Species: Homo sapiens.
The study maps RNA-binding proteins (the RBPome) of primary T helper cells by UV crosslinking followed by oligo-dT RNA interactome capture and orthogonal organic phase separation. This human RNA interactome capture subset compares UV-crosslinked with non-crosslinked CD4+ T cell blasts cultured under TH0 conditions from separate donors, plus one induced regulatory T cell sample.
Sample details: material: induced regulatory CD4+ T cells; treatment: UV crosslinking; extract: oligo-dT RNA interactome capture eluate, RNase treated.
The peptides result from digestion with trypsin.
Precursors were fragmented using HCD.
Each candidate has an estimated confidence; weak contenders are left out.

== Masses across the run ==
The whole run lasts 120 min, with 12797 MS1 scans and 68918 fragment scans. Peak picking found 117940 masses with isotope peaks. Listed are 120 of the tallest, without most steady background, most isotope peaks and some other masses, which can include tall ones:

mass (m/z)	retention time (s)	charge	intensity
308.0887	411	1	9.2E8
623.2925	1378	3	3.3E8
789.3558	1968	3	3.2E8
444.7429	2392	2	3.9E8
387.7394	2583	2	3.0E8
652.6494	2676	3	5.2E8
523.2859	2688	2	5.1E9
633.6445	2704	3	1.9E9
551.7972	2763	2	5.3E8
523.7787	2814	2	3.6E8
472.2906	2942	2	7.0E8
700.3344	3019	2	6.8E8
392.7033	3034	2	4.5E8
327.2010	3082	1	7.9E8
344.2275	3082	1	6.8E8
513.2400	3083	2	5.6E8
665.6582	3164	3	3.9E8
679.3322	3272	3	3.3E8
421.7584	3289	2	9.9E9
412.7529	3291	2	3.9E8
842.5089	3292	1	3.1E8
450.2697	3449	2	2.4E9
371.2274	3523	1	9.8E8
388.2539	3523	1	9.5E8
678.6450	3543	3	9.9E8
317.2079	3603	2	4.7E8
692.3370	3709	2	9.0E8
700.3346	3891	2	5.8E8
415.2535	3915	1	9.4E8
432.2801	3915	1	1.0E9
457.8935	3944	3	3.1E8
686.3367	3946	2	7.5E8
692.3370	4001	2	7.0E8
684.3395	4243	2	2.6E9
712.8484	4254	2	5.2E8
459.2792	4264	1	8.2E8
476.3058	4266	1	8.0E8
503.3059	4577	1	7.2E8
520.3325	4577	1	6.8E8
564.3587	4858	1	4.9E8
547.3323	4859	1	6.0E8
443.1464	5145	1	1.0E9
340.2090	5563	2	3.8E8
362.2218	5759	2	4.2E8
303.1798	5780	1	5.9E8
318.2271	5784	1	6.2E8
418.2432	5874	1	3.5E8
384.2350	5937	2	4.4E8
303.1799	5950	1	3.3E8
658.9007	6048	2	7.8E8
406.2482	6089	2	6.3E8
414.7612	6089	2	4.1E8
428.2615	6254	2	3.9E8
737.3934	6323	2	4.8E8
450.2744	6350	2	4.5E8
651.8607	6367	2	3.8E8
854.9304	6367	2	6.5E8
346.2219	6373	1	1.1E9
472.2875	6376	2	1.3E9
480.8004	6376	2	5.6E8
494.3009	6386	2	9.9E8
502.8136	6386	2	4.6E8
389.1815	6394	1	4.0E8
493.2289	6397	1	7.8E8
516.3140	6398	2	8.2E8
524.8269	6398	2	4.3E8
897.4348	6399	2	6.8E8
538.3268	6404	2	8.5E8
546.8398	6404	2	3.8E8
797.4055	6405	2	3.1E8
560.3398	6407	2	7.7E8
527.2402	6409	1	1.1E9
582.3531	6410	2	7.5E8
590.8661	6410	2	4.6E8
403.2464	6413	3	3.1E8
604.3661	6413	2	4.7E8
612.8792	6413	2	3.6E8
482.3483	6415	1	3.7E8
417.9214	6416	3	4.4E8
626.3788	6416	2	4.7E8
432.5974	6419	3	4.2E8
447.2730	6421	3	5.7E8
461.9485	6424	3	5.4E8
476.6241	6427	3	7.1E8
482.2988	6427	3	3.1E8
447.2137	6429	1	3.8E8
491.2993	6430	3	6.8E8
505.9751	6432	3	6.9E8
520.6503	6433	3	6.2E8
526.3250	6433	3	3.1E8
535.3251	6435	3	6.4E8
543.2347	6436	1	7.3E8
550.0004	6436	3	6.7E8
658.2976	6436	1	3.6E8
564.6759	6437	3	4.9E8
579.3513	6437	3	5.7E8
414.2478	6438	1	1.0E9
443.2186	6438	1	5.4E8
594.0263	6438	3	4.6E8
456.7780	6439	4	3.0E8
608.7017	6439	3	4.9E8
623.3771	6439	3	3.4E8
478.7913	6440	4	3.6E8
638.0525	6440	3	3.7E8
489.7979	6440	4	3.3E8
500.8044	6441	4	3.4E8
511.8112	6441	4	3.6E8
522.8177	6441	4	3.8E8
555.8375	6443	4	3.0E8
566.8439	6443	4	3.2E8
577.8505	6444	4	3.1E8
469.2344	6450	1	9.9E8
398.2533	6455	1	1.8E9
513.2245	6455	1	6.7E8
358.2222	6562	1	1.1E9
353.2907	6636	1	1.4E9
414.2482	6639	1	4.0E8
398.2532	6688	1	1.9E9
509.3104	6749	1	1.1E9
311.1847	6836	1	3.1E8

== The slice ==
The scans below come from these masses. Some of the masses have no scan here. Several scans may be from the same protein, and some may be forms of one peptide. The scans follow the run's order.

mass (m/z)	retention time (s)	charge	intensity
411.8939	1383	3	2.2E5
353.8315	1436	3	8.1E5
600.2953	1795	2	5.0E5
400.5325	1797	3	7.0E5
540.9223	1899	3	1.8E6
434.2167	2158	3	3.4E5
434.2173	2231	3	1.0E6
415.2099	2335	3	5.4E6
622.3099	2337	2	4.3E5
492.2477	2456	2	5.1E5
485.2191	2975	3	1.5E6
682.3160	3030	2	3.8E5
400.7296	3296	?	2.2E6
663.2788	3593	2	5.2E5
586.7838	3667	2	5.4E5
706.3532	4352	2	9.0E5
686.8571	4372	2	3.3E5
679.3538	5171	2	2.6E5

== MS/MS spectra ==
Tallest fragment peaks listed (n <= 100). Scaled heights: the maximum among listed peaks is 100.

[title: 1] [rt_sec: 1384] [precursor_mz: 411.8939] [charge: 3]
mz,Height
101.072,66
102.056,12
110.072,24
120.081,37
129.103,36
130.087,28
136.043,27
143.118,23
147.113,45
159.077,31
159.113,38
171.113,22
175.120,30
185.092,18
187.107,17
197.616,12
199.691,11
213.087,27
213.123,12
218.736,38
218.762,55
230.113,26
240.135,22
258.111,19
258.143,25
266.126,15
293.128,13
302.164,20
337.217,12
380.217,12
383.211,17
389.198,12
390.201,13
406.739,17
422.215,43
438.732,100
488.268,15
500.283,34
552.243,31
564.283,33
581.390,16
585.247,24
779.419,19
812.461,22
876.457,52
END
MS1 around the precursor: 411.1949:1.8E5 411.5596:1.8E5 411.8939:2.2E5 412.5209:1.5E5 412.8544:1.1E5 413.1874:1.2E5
Fragment matches:
m/z 129.10: y1-H2O+
m/z 130.09: y1-NH3+
m/z 147.11: y1+
m/z 159.11: a2+
m/z 187.11: b2+
m/z 240.14: b3-H2O+
m/z 258.14: b3+
m/z 390.20: y7++
m/z 438.73: y8++
m/z 488.27: y9++
m/z 812.46: y8-CH4SO+
m/z 876.46: y8+
Proposed sequence: VSAVPTNM(+15.99)AAKK with an M+1 precursor - 0.85

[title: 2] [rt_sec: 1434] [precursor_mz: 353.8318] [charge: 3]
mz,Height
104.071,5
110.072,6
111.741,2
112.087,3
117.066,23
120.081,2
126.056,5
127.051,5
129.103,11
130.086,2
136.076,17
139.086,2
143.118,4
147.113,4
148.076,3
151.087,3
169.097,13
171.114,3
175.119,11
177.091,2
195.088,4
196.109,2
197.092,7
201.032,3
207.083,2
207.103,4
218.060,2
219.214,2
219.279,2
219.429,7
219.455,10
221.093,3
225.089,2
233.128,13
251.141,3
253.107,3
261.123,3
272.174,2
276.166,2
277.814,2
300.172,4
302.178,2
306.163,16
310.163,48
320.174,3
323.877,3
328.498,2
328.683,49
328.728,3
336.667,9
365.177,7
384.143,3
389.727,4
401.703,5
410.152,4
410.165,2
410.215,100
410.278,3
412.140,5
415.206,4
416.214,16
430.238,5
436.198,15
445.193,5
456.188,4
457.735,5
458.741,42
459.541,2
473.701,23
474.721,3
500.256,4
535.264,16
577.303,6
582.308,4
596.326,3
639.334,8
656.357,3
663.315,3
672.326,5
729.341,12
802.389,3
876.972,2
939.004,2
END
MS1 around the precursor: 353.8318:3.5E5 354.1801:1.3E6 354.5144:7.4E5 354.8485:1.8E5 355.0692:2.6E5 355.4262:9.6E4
Fragment matches:
m/z 110.07: H immonium
m/z 112.09: R-NH3 immonium
m/z 143.12: a2+
m/z 171.11: b2+
m/z 175.12: y1+
m/z 276.17: y2+
m/z 336.67: y5++
m/z 365.18: y6++
m/z 436.20: y3+
m/z 445.19: y7++
m/z 473.70: y8++
m/z 535.26: y4+
m/z 672.33: y5+
m/z 729.34: y6+
Proposed sequence: LGC(+57.02)GHVC(+57.02)TR - 0.99

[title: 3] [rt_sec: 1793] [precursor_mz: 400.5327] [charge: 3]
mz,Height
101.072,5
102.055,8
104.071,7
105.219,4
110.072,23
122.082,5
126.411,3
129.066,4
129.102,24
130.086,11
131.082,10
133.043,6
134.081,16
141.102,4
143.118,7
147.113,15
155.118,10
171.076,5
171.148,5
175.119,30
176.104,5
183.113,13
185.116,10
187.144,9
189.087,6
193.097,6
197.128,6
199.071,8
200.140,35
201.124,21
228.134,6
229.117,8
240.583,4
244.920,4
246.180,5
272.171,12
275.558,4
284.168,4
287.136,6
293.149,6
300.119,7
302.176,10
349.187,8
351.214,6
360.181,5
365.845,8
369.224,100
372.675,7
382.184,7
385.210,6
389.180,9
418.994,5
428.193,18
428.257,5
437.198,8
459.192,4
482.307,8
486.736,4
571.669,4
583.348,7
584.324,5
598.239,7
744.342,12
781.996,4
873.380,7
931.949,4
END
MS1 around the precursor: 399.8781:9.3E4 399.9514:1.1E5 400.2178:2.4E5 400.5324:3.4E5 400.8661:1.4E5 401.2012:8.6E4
Fragment matches:
m/z 102.06: E immonium
m/z 110.07: H immonium
m/z 129.10: y1-H2O+
m/z 130.09: y1-NH3+
m/z 133.04: C(cam) immonium
m/z 147.11: y1+
m/z 200.14: a2+
m/z 228.13: b2+
m/z 246.18: y2+
m/z 372.68: y6++
m/z 428.19: y7-H2O++
m/z 437.20: y7++
m/z 486.74: y8++
m/z 584.32: y5+
m/z 744.34: y6+
m/z 873.38: y7+
Proposed sequence: NIVEC(+57.02)NSHVK - 0.99

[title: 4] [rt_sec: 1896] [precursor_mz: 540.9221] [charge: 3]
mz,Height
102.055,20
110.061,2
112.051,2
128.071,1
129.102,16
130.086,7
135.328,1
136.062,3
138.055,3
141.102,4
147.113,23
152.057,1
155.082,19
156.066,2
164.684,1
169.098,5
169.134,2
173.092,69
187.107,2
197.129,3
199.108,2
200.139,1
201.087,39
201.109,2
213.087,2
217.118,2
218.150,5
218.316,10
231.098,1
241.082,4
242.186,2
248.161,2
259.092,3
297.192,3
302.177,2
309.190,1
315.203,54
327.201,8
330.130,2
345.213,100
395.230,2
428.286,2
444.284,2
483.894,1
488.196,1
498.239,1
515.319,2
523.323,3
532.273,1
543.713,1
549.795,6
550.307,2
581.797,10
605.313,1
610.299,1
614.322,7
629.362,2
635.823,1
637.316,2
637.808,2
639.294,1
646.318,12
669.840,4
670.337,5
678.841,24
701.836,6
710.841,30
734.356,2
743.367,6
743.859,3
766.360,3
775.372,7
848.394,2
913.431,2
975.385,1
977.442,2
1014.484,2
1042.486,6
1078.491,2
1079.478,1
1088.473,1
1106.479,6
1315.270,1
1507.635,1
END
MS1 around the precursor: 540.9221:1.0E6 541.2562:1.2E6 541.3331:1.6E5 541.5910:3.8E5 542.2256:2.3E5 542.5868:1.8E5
Fragment matches:
m/z 102.06: E immonium
m/z 129.10: y1-H2O+
m/z 130.09: y1-NH3+
m/z 141.10: PA-CO internal
m/z 147.11: y1+
m/z 169.10: PA internal
m/z 173.09: a2+
m/z 200.14: y2-H2O+
m/z 201.09: b2+
m/z 213.09: ET-H2O internal
m/z 218.15: y2+
m/z 231.10: ET internal
m/z 241.08: EE-H2O internal
m/z 259.09: EE internal
m/z 297.19: y3-H2O+
m/z 315.20: y3+
m/z 330.13: b3+
m/z 428.29: y4+
m/z 515.32: y5+
m/z 549.80: y10-CH4SO++
m/z 581.80: y10++
m/z 614.32: y11-CH4SO++
m/z 629.36: y6+
m/z 637.32: y11-H2O++
m/z 637.81: y11-NH3++
m/z 646.32: y11++
m/z 678.84: y12-CH4SO++
m/z 701.84: y12-H2O++
m/z 710.84: y12++
m/z 766.36: y13-H2O++
Proposed sequence: AEEETRM(+15.99)ENSLPAK - 0.99

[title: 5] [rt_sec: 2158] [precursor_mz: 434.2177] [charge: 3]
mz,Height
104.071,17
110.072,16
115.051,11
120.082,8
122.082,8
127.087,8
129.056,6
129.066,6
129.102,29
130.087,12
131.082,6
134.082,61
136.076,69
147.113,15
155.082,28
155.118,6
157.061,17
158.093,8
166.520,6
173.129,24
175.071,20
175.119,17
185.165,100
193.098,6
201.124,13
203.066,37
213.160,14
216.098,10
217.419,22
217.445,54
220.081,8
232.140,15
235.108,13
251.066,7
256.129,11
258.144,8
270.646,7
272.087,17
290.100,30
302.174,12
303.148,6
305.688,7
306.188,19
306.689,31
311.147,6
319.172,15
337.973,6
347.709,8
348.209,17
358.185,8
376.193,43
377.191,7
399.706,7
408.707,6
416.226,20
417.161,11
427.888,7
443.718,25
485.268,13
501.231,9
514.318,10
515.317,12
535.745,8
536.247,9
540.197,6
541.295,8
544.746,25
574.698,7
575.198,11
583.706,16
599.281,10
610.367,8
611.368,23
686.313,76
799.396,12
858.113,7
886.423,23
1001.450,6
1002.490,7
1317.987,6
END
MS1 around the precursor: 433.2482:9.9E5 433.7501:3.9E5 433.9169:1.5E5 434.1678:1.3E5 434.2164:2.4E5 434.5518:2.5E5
Fragment matches:
m/z 110.07: H immonium
m/z 129.10: y1-H2O+
m/z 130.09: y1-NH3+
m/z 147.11: y1+
m/z 185.17: a2+
m/z 213.16: b2+
m/z 258.14: y2-H2O+
m/z 272.09: SDS-H2O internal
m/z 290.10: SDS internal
m/z 443.72: y7++
m/z 501.23: y8++
m/z 535.75: y9-H2O++
m/z 536.25: y9-H2O++ isotope
m/z 544.75: y9++
m/z 599.28: y4+
m/z 686.31: y5+
m/z 799.40: y6+
m/z 886.42: y7+
m/z 1001.45: y8+
Proposed sequence: LVSDSLSEH(+57.02)EK - 0.60; else LVSDSLSE(+57.02)HEK - 0.10

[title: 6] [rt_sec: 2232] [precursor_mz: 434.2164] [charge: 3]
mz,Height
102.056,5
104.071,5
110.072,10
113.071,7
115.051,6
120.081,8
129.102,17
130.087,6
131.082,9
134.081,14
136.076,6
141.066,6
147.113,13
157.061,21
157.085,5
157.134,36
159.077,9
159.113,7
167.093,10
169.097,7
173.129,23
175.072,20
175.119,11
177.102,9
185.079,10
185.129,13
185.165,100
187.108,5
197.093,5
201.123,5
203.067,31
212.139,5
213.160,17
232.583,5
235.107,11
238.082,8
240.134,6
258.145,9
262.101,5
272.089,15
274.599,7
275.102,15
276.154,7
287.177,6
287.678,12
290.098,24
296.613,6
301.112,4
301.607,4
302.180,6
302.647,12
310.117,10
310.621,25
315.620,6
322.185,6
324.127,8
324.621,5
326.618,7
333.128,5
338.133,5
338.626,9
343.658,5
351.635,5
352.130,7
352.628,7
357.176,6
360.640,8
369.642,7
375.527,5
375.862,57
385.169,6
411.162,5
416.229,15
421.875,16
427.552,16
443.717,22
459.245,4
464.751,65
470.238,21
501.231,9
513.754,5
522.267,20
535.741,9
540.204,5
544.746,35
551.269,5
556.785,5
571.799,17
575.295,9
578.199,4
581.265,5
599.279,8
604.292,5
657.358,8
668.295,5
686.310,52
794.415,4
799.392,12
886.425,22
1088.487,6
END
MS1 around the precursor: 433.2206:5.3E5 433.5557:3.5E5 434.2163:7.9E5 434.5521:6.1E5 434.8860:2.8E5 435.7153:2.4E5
Fragment matches:
m/z 102.06: E immonium
m/z 110.07: H immonium
m/z 129.10: y1-H2O+
m/z 130.09: y1-NH3+
m/z 147.11: y1+
m/z 185.17: a2+
m/z 213.16: b2+
m/z 258.15: y2-H2O+
m/z 272.09: SDS-H2O internal
m/z 276.15: y2+
m/z 290.10: SDS internal
m/z 343.66: y5++
m/z 411.16: SEH(+57.02) internal
m/z 443.72: y7++
m/z 470.24: y3+
m/z 501.23: y8++
m/z 535.74: y9-H2O++
m/z 540.20: SEH(+57.02)E internal
m/z 544.75: y9++
m/z 581.27: y4-H2O+
m/z 599.28: y4+
m/z 668.30: y5-H2O+
m/z 686.31: y5+
m/z 799.39: y6+
m/z 886.43: y7+
m/z 1088.49: y9+
Proposed sequence: LVSDSLSEH(+57.02)EK - 0.75

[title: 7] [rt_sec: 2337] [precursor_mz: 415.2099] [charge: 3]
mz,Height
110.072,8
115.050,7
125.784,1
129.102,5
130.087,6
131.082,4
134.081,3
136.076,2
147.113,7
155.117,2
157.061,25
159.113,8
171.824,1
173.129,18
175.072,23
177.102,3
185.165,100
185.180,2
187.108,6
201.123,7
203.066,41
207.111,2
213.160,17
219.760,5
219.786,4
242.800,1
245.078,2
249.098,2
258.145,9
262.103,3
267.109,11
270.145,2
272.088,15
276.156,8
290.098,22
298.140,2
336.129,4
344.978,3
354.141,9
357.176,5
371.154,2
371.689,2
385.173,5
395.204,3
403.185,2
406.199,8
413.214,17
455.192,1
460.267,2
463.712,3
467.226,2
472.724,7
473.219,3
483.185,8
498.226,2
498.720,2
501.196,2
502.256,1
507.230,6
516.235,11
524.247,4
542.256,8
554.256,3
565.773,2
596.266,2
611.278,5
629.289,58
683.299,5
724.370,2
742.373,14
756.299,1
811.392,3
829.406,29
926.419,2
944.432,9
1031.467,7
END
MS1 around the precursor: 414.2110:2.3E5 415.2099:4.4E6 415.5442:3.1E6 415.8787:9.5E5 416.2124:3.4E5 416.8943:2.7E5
Fragment matches:
m/z 110.07: H immonium
m/z 129.10: y1-H2O+
m/z 130.09: y1-NH3+
m/z 147.11: y1+
m/z 159.11: VS-CO internal
m/z 173.13: SL-CO internal
m/z 175.07: SD-CO internal
m/z 185.17: a2+
m/z 187.11: VS internal
m/z 201.12: SL internal
m/z 203.07: SD internal
m/z 207.11: y3++
m/z 213.16: b2+
m/z 249.10: EH-H2O internal
m/z 258.15: y2-H2O+
m/z 267.11: EH internal
m/z 272.09: SDS-H2O internal
m/z 276.16: y2+
m/z 290.10: SDS internal
m/z 336.13: SEH-H2O internal
m/z 354.14: SEH internal
m/z 371.69: y6++
m/z 395.20: y3-H2O+
m/z 403.19: SDSL internal
m/z 406.20: y7-H2O++
m/z 413.21: y3+
m/z 463.71: y8-H2O++
m/z 467.23: LSEH internal
m/z 472.72: y8++
m/z 483.19: SEHE internal
m/z 502.26: b5+
m/z 507.23: y9-H2O++
m/z 516.24: y9++
m/z 524.25: y4-H2O+
m/z 542.26: y4+
m/z 565.77: y10++
m/z 611.28: y5-H2O+
m/z 629.29: y5+
m/z 724.37: y6-H2O+
m/z 742.37: y6+
m/z 811.39: y7-H2O+
m/z 829.41: y7+
m/z 926.42: y8-H2O+
m/z 944.43: y8+
m/z 1031.47: y9+
Proposed sequence: LVSDSLSEHEK - 0.99

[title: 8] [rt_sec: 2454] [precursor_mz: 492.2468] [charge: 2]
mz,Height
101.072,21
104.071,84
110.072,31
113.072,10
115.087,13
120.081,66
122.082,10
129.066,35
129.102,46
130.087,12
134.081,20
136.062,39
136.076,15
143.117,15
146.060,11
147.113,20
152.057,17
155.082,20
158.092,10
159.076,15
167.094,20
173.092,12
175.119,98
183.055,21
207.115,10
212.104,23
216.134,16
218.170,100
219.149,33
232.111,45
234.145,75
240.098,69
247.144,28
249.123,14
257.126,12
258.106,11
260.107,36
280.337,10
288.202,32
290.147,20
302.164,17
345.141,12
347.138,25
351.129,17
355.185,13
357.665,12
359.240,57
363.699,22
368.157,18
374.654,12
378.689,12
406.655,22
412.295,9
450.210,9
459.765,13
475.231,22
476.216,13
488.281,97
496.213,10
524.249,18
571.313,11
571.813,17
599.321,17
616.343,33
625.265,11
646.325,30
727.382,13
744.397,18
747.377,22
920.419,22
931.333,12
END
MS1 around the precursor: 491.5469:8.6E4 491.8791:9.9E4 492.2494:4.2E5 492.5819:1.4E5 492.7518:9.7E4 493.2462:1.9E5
Fragment matches:
m/z 101.07: Q immonium
m/z 158.09: y1-NH3+
m/z 175.12: y1+
m/z 212.10: a2+
m/z 240.10: b2+
m/z 288.20: y2+
m/z 351.13: b3-NH3+
m/z 359.24: y3+
m/z 363.70: y6-H2O++
m/z 368.16: b3+
m/z 488.28: y4+
m/z 496.21: b4+
m/z 599.32: y5-NH3+
m/z 616.34: y5+
m/z 625.27: b5+
m/z 727.38: y6-NH3+
m/z 744.40: y6+
Proposed sequence: (-17.03)-QQQQEALR - 0.99

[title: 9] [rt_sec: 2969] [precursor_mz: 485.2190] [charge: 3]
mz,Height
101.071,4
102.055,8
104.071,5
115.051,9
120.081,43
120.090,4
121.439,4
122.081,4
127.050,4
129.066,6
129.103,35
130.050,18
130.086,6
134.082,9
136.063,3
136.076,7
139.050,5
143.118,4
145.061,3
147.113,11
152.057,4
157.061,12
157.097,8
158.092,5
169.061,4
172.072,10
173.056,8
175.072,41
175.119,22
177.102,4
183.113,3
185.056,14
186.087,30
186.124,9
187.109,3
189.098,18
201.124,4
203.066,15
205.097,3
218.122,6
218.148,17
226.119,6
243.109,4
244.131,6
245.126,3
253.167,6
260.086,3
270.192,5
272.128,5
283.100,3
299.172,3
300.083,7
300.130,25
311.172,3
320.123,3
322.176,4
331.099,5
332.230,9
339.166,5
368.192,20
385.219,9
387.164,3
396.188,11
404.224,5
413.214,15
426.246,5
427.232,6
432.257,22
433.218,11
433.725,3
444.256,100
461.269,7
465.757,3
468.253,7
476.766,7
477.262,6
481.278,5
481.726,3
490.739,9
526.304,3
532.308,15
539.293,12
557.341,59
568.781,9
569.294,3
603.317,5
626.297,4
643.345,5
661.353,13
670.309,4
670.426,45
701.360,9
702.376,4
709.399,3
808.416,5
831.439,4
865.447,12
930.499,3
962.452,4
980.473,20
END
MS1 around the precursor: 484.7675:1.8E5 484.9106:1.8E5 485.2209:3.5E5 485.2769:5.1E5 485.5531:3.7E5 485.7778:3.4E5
Fragment matches:
m/z 102.06: E immonium
m/z 120.08: F immonium
m/z 129.10: y1-H2O+
m/z 130.09: y1-NH3+
m/z 147.11: y1+
m/z 175.07: a2+
m/z 185.06: b2-H2O+
m/z 203.07: b2+
m/z 260.09: SDG internal
m/z 300.08: b3-H2O+
m/z 320.12: DGF internal
m/z 322.18: y6-H2O++
m/z 332.23: y3+
m/z 433.22: y8++
m/z 461.27: y4+
m/z 481.73: y9-H2O++
m/z 490.74: y9++
m/z 532.31: y5+
m/z 568.78: y11++
m/z 626.30: y12++
m/z 643.35: y6-H2O+
m/z 661.35: y6+
m/z 808.42: y7+
m/z 865.45: y8+
m/z 962.45: y9-H2O+
m/z 980.47: y9+
Proposed sequence: DSDGVDGFEAEGKK - 0.99
Likely co-fragmented peptide: GGGQIIPTAR (2+), giving b2+ 115.05, b3+ 172.07, y1+ 175.12, b4+ 300.13, b5+ 413.21, y4+ 444.26, y5+ 557.34, y6+ 670.43

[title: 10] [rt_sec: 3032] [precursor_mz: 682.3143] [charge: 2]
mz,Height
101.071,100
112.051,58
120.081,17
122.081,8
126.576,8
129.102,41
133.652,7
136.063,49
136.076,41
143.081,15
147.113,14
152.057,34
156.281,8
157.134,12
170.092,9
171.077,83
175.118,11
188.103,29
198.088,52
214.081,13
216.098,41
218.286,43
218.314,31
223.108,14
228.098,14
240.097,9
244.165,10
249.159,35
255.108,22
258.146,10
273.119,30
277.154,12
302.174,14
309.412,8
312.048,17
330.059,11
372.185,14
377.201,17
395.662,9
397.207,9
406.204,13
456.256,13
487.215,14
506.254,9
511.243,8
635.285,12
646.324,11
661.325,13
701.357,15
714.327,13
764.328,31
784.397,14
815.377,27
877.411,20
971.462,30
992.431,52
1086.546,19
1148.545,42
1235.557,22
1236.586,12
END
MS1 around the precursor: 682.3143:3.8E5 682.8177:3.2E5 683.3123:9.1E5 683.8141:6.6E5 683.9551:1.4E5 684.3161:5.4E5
Fragment matches:
m/z 101.07: a1+
m/z 129.10: y1-H2O+
m/z 147.11: y1+
m/z 188.10: a2+
m/z 198.09: b2-H2O+
m/z 216.10: b2+
m/z 255.11: b3-H2O+
m/z 258.15: y2-H2O+
m/z 273.12: b3+
m/z 372.19: b4+
m/z 377.20: y3+
m/z 487.22: b5+
m/z 506.25: y4+
m/z 635.29: y5+
m/z 764.33: y6+
m/z 877.41: y7+
m/z 992.43: y8+
m/z 1148.55: y10+
m/z 1235.56: y11+
Proposed sequence: (+57.02)-ASGVDIEEETEK - 0.85

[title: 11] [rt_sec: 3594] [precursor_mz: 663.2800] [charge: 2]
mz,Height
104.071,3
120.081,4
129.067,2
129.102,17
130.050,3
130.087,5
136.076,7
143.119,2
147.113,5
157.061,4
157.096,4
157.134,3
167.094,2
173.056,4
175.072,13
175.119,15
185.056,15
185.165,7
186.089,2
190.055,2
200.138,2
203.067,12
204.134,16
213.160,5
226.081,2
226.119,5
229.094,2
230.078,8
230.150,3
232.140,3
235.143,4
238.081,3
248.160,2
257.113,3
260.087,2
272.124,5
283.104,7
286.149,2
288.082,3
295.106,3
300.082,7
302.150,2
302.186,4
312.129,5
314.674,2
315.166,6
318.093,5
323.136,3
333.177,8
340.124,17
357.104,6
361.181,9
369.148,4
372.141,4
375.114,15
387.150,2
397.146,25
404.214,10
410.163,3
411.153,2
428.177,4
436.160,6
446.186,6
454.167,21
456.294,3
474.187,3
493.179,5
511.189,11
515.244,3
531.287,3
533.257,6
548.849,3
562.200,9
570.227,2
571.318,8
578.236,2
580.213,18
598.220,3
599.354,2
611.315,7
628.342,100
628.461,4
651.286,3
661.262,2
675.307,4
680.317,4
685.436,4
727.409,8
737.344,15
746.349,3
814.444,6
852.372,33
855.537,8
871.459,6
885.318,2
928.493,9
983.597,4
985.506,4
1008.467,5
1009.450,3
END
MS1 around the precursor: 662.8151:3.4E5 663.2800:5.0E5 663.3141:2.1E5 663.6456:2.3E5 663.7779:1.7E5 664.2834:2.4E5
Relative to scan 9, this peptide measures about 128.09 Da lighter. Recurring here: scan 9's b2+ and y1+. Moved by the same mass: that scan's y3+ to 204.13 (y2+ here), y4+ to 333.18 (y3+ here), y5+ to 404.21 (y4+ here), y6+ to 533.26 (y5+ here), y8+ to 737.34 (y7+ here).
Fragment matches:
m/z 120.08: F immonium
m/z 129.10: y1-H2O+
m/z 130.09: y1-NH3+
m/z 147.11: y1+
m/z 175.07: a2+
m/z 185.06: b2-H2O+
m/z 203.07: b2+
m/z 204.13: y2+
m/z 260.09: SDG internal
m/z 272.12: DGV internal
m/z 300.08: b3-H2O+
m/z 315.17: y3-H2O+
m/z 318.09: b3+
m/z 333.18: y3+
m/z 357.10: b4-H2O+
m/z 375.11: b4+
m/z 387.15: DGVD internal
m/z 404.21: y4+
m/z 446.19: a5+
m/z 474.19: b5+
m/z 515.24: y5-H2O+
m/z 533.26: y5+
m/z 737.34: y7+
m/z 852.37: y8+
m/z 1008.47: y10+
Proposed sequence: DSDGVDGFEAEGK - 0.99

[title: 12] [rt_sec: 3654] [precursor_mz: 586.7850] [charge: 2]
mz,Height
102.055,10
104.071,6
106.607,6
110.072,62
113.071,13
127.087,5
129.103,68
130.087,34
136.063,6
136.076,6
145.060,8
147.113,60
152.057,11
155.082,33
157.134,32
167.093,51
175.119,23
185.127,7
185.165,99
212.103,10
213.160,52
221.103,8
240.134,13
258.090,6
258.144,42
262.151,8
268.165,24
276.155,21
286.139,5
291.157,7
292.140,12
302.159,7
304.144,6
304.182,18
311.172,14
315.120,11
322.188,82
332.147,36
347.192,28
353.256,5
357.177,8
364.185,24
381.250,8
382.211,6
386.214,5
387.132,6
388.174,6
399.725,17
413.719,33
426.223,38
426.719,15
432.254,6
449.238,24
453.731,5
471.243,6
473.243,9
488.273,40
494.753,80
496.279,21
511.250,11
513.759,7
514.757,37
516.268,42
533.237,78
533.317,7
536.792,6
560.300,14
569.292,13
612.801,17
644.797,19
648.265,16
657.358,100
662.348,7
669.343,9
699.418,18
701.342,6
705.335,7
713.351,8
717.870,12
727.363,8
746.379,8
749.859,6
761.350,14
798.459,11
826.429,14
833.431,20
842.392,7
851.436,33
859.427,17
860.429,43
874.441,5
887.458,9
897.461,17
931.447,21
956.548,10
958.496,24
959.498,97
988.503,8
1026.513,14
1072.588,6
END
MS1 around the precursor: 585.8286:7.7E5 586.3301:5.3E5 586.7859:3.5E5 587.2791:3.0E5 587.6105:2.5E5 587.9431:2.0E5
Fragment matches:
m/z 102.06: E immonium
m/z 129.10: y1-H2O+
m/z 130.09: y1-NH3+
m/z 145.06: b2+
m/z 147.11: y1+
m/z 258.14: y2-H2O+
m/z 276.16: y2+
m/z 514.76: y9++
m/z 533.24: y4+
m/z 648.27: y5+
m/z 761.35: y6+
m/z 874.44: y7+
m/z 931.45: y8+
Proposed sequence: GSPGLLDPC(+57.02)EK - 0.99

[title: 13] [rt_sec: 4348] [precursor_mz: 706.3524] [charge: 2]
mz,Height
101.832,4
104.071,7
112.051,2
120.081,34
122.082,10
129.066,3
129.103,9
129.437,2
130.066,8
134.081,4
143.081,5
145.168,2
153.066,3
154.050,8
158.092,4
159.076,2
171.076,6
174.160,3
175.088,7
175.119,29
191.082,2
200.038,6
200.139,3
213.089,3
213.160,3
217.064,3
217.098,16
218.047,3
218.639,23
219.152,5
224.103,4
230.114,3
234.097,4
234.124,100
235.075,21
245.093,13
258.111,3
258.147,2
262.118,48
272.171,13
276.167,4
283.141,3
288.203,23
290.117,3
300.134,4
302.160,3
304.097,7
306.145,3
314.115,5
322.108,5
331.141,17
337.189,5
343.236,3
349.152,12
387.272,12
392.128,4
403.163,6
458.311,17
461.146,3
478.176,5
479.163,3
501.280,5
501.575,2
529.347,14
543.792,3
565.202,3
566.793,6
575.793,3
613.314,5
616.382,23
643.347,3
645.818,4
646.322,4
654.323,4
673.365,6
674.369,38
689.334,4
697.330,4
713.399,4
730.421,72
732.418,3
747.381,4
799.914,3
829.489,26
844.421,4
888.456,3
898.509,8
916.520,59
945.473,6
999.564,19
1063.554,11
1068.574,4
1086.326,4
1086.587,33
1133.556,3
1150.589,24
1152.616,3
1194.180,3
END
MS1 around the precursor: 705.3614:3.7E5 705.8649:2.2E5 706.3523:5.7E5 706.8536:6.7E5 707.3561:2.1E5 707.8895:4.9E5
Fragment matches:
m/z 120.08: F immonium
m/z 143.08: AA internal
m/z 158.09: y1-NH3+
m/z 159.08: SA internal
m/z 175.12: y1+
m/z 213.16: VL internal
m/z 217.06: SM(+15.99)-H2O internal
m/z 230.11: SAA internal
m/z 234.12: a2+
m/z 235.08: SM(+15.99) internal
m/z 245.09: b2-NH3+
m/z 262.12: b2+
m/z 288.20: y2+
m/z 304.10: SM(+15.99)S-H2O internal
m/z 322.11: SM(+15.99)S internal
m/z 331.14: b3-H2O+
m/z 349.15: b3+
m/z 387.27: y3+
m/z 458.31: y4+
m/z 478.18: b4-H2O+
m/z 479.16: b4-NH3+
m/z 529.35: y5+
m/z 565.20: b5-H2O+
m/z 566.79: y11-H2O++
m/z 575.79: y11++
m/z 616.38: y6+
m/z 713.40: y7-NH3+
m/z 730.42: y7+
m/z 829.49: y8+
m/z 898.51: y9-H2O+
m/z 916.52: y9+
m/z 999.56: y10-CH4SO+
m/z 1063.55: y10+
m/z 1086.59: y11-CH4SO+
m/z 1133.56: y11-NH3+
m/z 1150.59: y11+
Proposed sequence: NFSM(+15.99)SVNSAAVLR - 0.99

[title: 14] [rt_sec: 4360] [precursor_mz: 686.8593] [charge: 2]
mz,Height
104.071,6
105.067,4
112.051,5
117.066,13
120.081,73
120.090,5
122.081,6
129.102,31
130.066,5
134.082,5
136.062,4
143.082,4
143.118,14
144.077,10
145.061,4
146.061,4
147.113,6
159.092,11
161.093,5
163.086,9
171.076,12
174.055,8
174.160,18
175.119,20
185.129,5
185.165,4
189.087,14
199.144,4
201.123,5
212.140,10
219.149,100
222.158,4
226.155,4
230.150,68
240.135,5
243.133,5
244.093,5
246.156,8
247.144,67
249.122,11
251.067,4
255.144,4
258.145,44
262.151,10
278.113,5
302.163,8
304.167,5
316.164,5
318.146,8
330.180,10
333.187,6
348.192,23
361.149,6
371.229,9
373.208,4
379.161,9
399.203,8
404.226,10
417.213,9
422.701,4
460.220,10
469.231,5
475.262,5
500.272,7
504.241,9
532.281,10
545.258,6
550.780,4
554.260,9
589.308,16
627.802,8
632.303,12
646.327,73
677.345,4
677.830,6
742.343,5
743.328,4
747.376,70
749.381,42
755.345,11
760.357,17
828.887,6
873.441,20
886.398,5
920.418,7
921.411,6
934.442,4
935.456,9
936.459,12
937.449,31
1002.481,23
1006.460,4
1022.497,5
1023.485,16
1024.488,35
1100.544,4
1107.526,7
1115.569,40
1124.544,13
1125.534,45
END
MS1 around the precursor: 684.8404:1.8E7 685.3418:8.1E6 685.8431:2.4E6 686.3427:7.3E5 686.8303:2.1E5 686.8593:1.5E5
Fragment matches:
m/z 117.07: a1+
m/z 145.06: b1+
m/z 175.12: y1+
m/z 230.15: a2+
m/z 240.14: b2-H2O+
m/z 246.16: y2+
m/z 258.15: b2+
m/z 371.23: b3+
m/z 500.27: b4+
m/z 504.24: y4+
m/z 632.30: y5+
m/z 742.34: y6-H2O+
m/z 743.33: y6-NH3+
m/z 760.36: y6+
m/z 873.44: y7+
m/z 1002.48: y8+
m/z 1115.57: y9+
Proposed sequence: (+57.02)-SLLEIQQEEAR - 0.75

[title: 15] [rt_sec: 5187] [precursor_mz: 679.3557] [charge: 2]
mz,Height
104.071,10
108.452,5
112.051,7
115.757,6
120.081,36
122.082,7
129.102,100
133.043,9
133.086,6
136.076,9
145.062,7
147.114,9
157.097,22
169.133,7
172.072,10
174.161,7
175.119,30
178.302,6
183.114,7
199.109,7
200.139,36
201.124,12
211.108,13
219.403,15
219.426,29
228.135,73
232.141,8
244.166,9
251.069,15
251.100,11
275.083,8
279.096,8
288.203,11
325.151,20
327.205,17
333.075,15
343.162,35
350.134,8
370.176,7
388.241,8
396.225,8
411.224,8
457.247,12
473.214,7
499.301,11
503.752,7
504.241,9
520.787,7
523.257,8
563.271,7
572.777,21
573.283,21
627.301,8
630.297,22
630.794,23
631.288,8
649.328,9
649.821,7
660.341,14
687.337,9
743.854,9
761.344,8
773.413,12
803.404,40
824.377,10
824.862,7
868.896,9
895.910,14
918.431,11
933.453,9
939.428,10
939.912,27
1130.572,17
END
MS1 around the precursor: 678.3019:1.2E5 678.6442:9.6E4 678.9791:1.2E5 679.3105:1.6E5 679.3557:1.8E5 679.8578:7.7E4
Fragment matches:
m/z 129.10: y1-H2O+
m/z 147.11: y1+
m/z 200.14: a2+
m/z 211.11: b2-NH3+
m/z 228.14: b2+
m/z 327.21: b3+
m/z 473.21: PGQW(+3.99) internal
m/z 504.24: y4-NH3+
m/z 649.33: y5+
m/z 803.40: y7+
m/z 918.43: y8+
m/z 1130.57: y10+
Proposed sequence: INVLDPGQW(+3.99)PSK - 0.80

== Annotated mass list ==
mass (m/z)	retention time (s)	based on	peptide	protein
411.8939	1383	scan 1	VSAVPTNM(+15.99)AAKK with an M+1 precursor	ZFR
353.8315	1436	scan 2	LGC(+57.02)GHVC(+57.02)TR	ZNFX1
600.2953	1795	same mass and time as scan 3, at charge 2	NIVEC(+57.02)NSHVK	ZNFX1
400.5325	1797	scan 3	NIVEC(+57.02)NSHVK	ZNFX1
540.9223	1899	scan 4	AEEETRM(+15.99)ENSLPAK	GIGYF2
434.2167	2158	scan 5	LVSDSLSEH(+57.02)EK (uncertain)	ZFR, if the peptide is right
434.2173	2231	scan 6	LVSDSLSEH(+57.02)EK (uncertain)	ZFR, if the peptide is right
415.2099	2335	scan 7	LVSDSLSEHEK	ZFR
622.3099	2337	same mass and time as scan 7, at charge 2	LVSDSLSEHEK	ZFR
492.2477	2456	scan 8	(-17.03)-QQQQEALR	GIGYF2
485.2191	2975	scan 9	DSDGVDGFEAEGKK	ZFR
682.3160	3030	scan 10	(+57.02)-ASGVDIEEETEK	ZNFX1
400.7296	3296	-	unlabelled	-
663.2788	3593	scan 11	DSDGVDGFEAEGK	ZFR
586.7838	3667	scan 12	GSPGLLDPC(+57.02)EK	ZFR
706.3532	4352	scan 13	NFSM(+15.99)SVNSAAVLR	GIGYF2
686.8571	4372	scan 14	(+57.02)-SLLEIQQEEAR (uncertain)	GIGYF2, if the peptide is right
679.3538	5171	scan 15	INVLDPGQW(+3.99)PSK (uncertain)	ZNFX1, if the peptide is right

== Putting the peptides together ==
- Scans 1, 7, 9, 11 and 12: 5 peptides of Zinc finger RNA-binding protein (ZFR, Q96KR1). These scans cover residues 485-496, 757-767, 983-993 and 1053-1066 of its 1074 residues. Scans 5 and 6 may belong here too.
- Scans 2, 3 and 10: 3 peptides of NFX1-type zinc finger-containing protein 1 (ZNFX1, Q9P2E3). These scans cover residues 282-293, 535-544 and 1296-1304 of its 1918 residues. Scan 15 may belong here too.
- Scans 4, 8 and 13: 3 peptides of GRB10-interacting GYF protein 2 (GIGYF2, Q6Y7W6). These scans cover residues 91-103, 408-421 and 900-907 of its 1299 residues. Scan 14 may belong here too.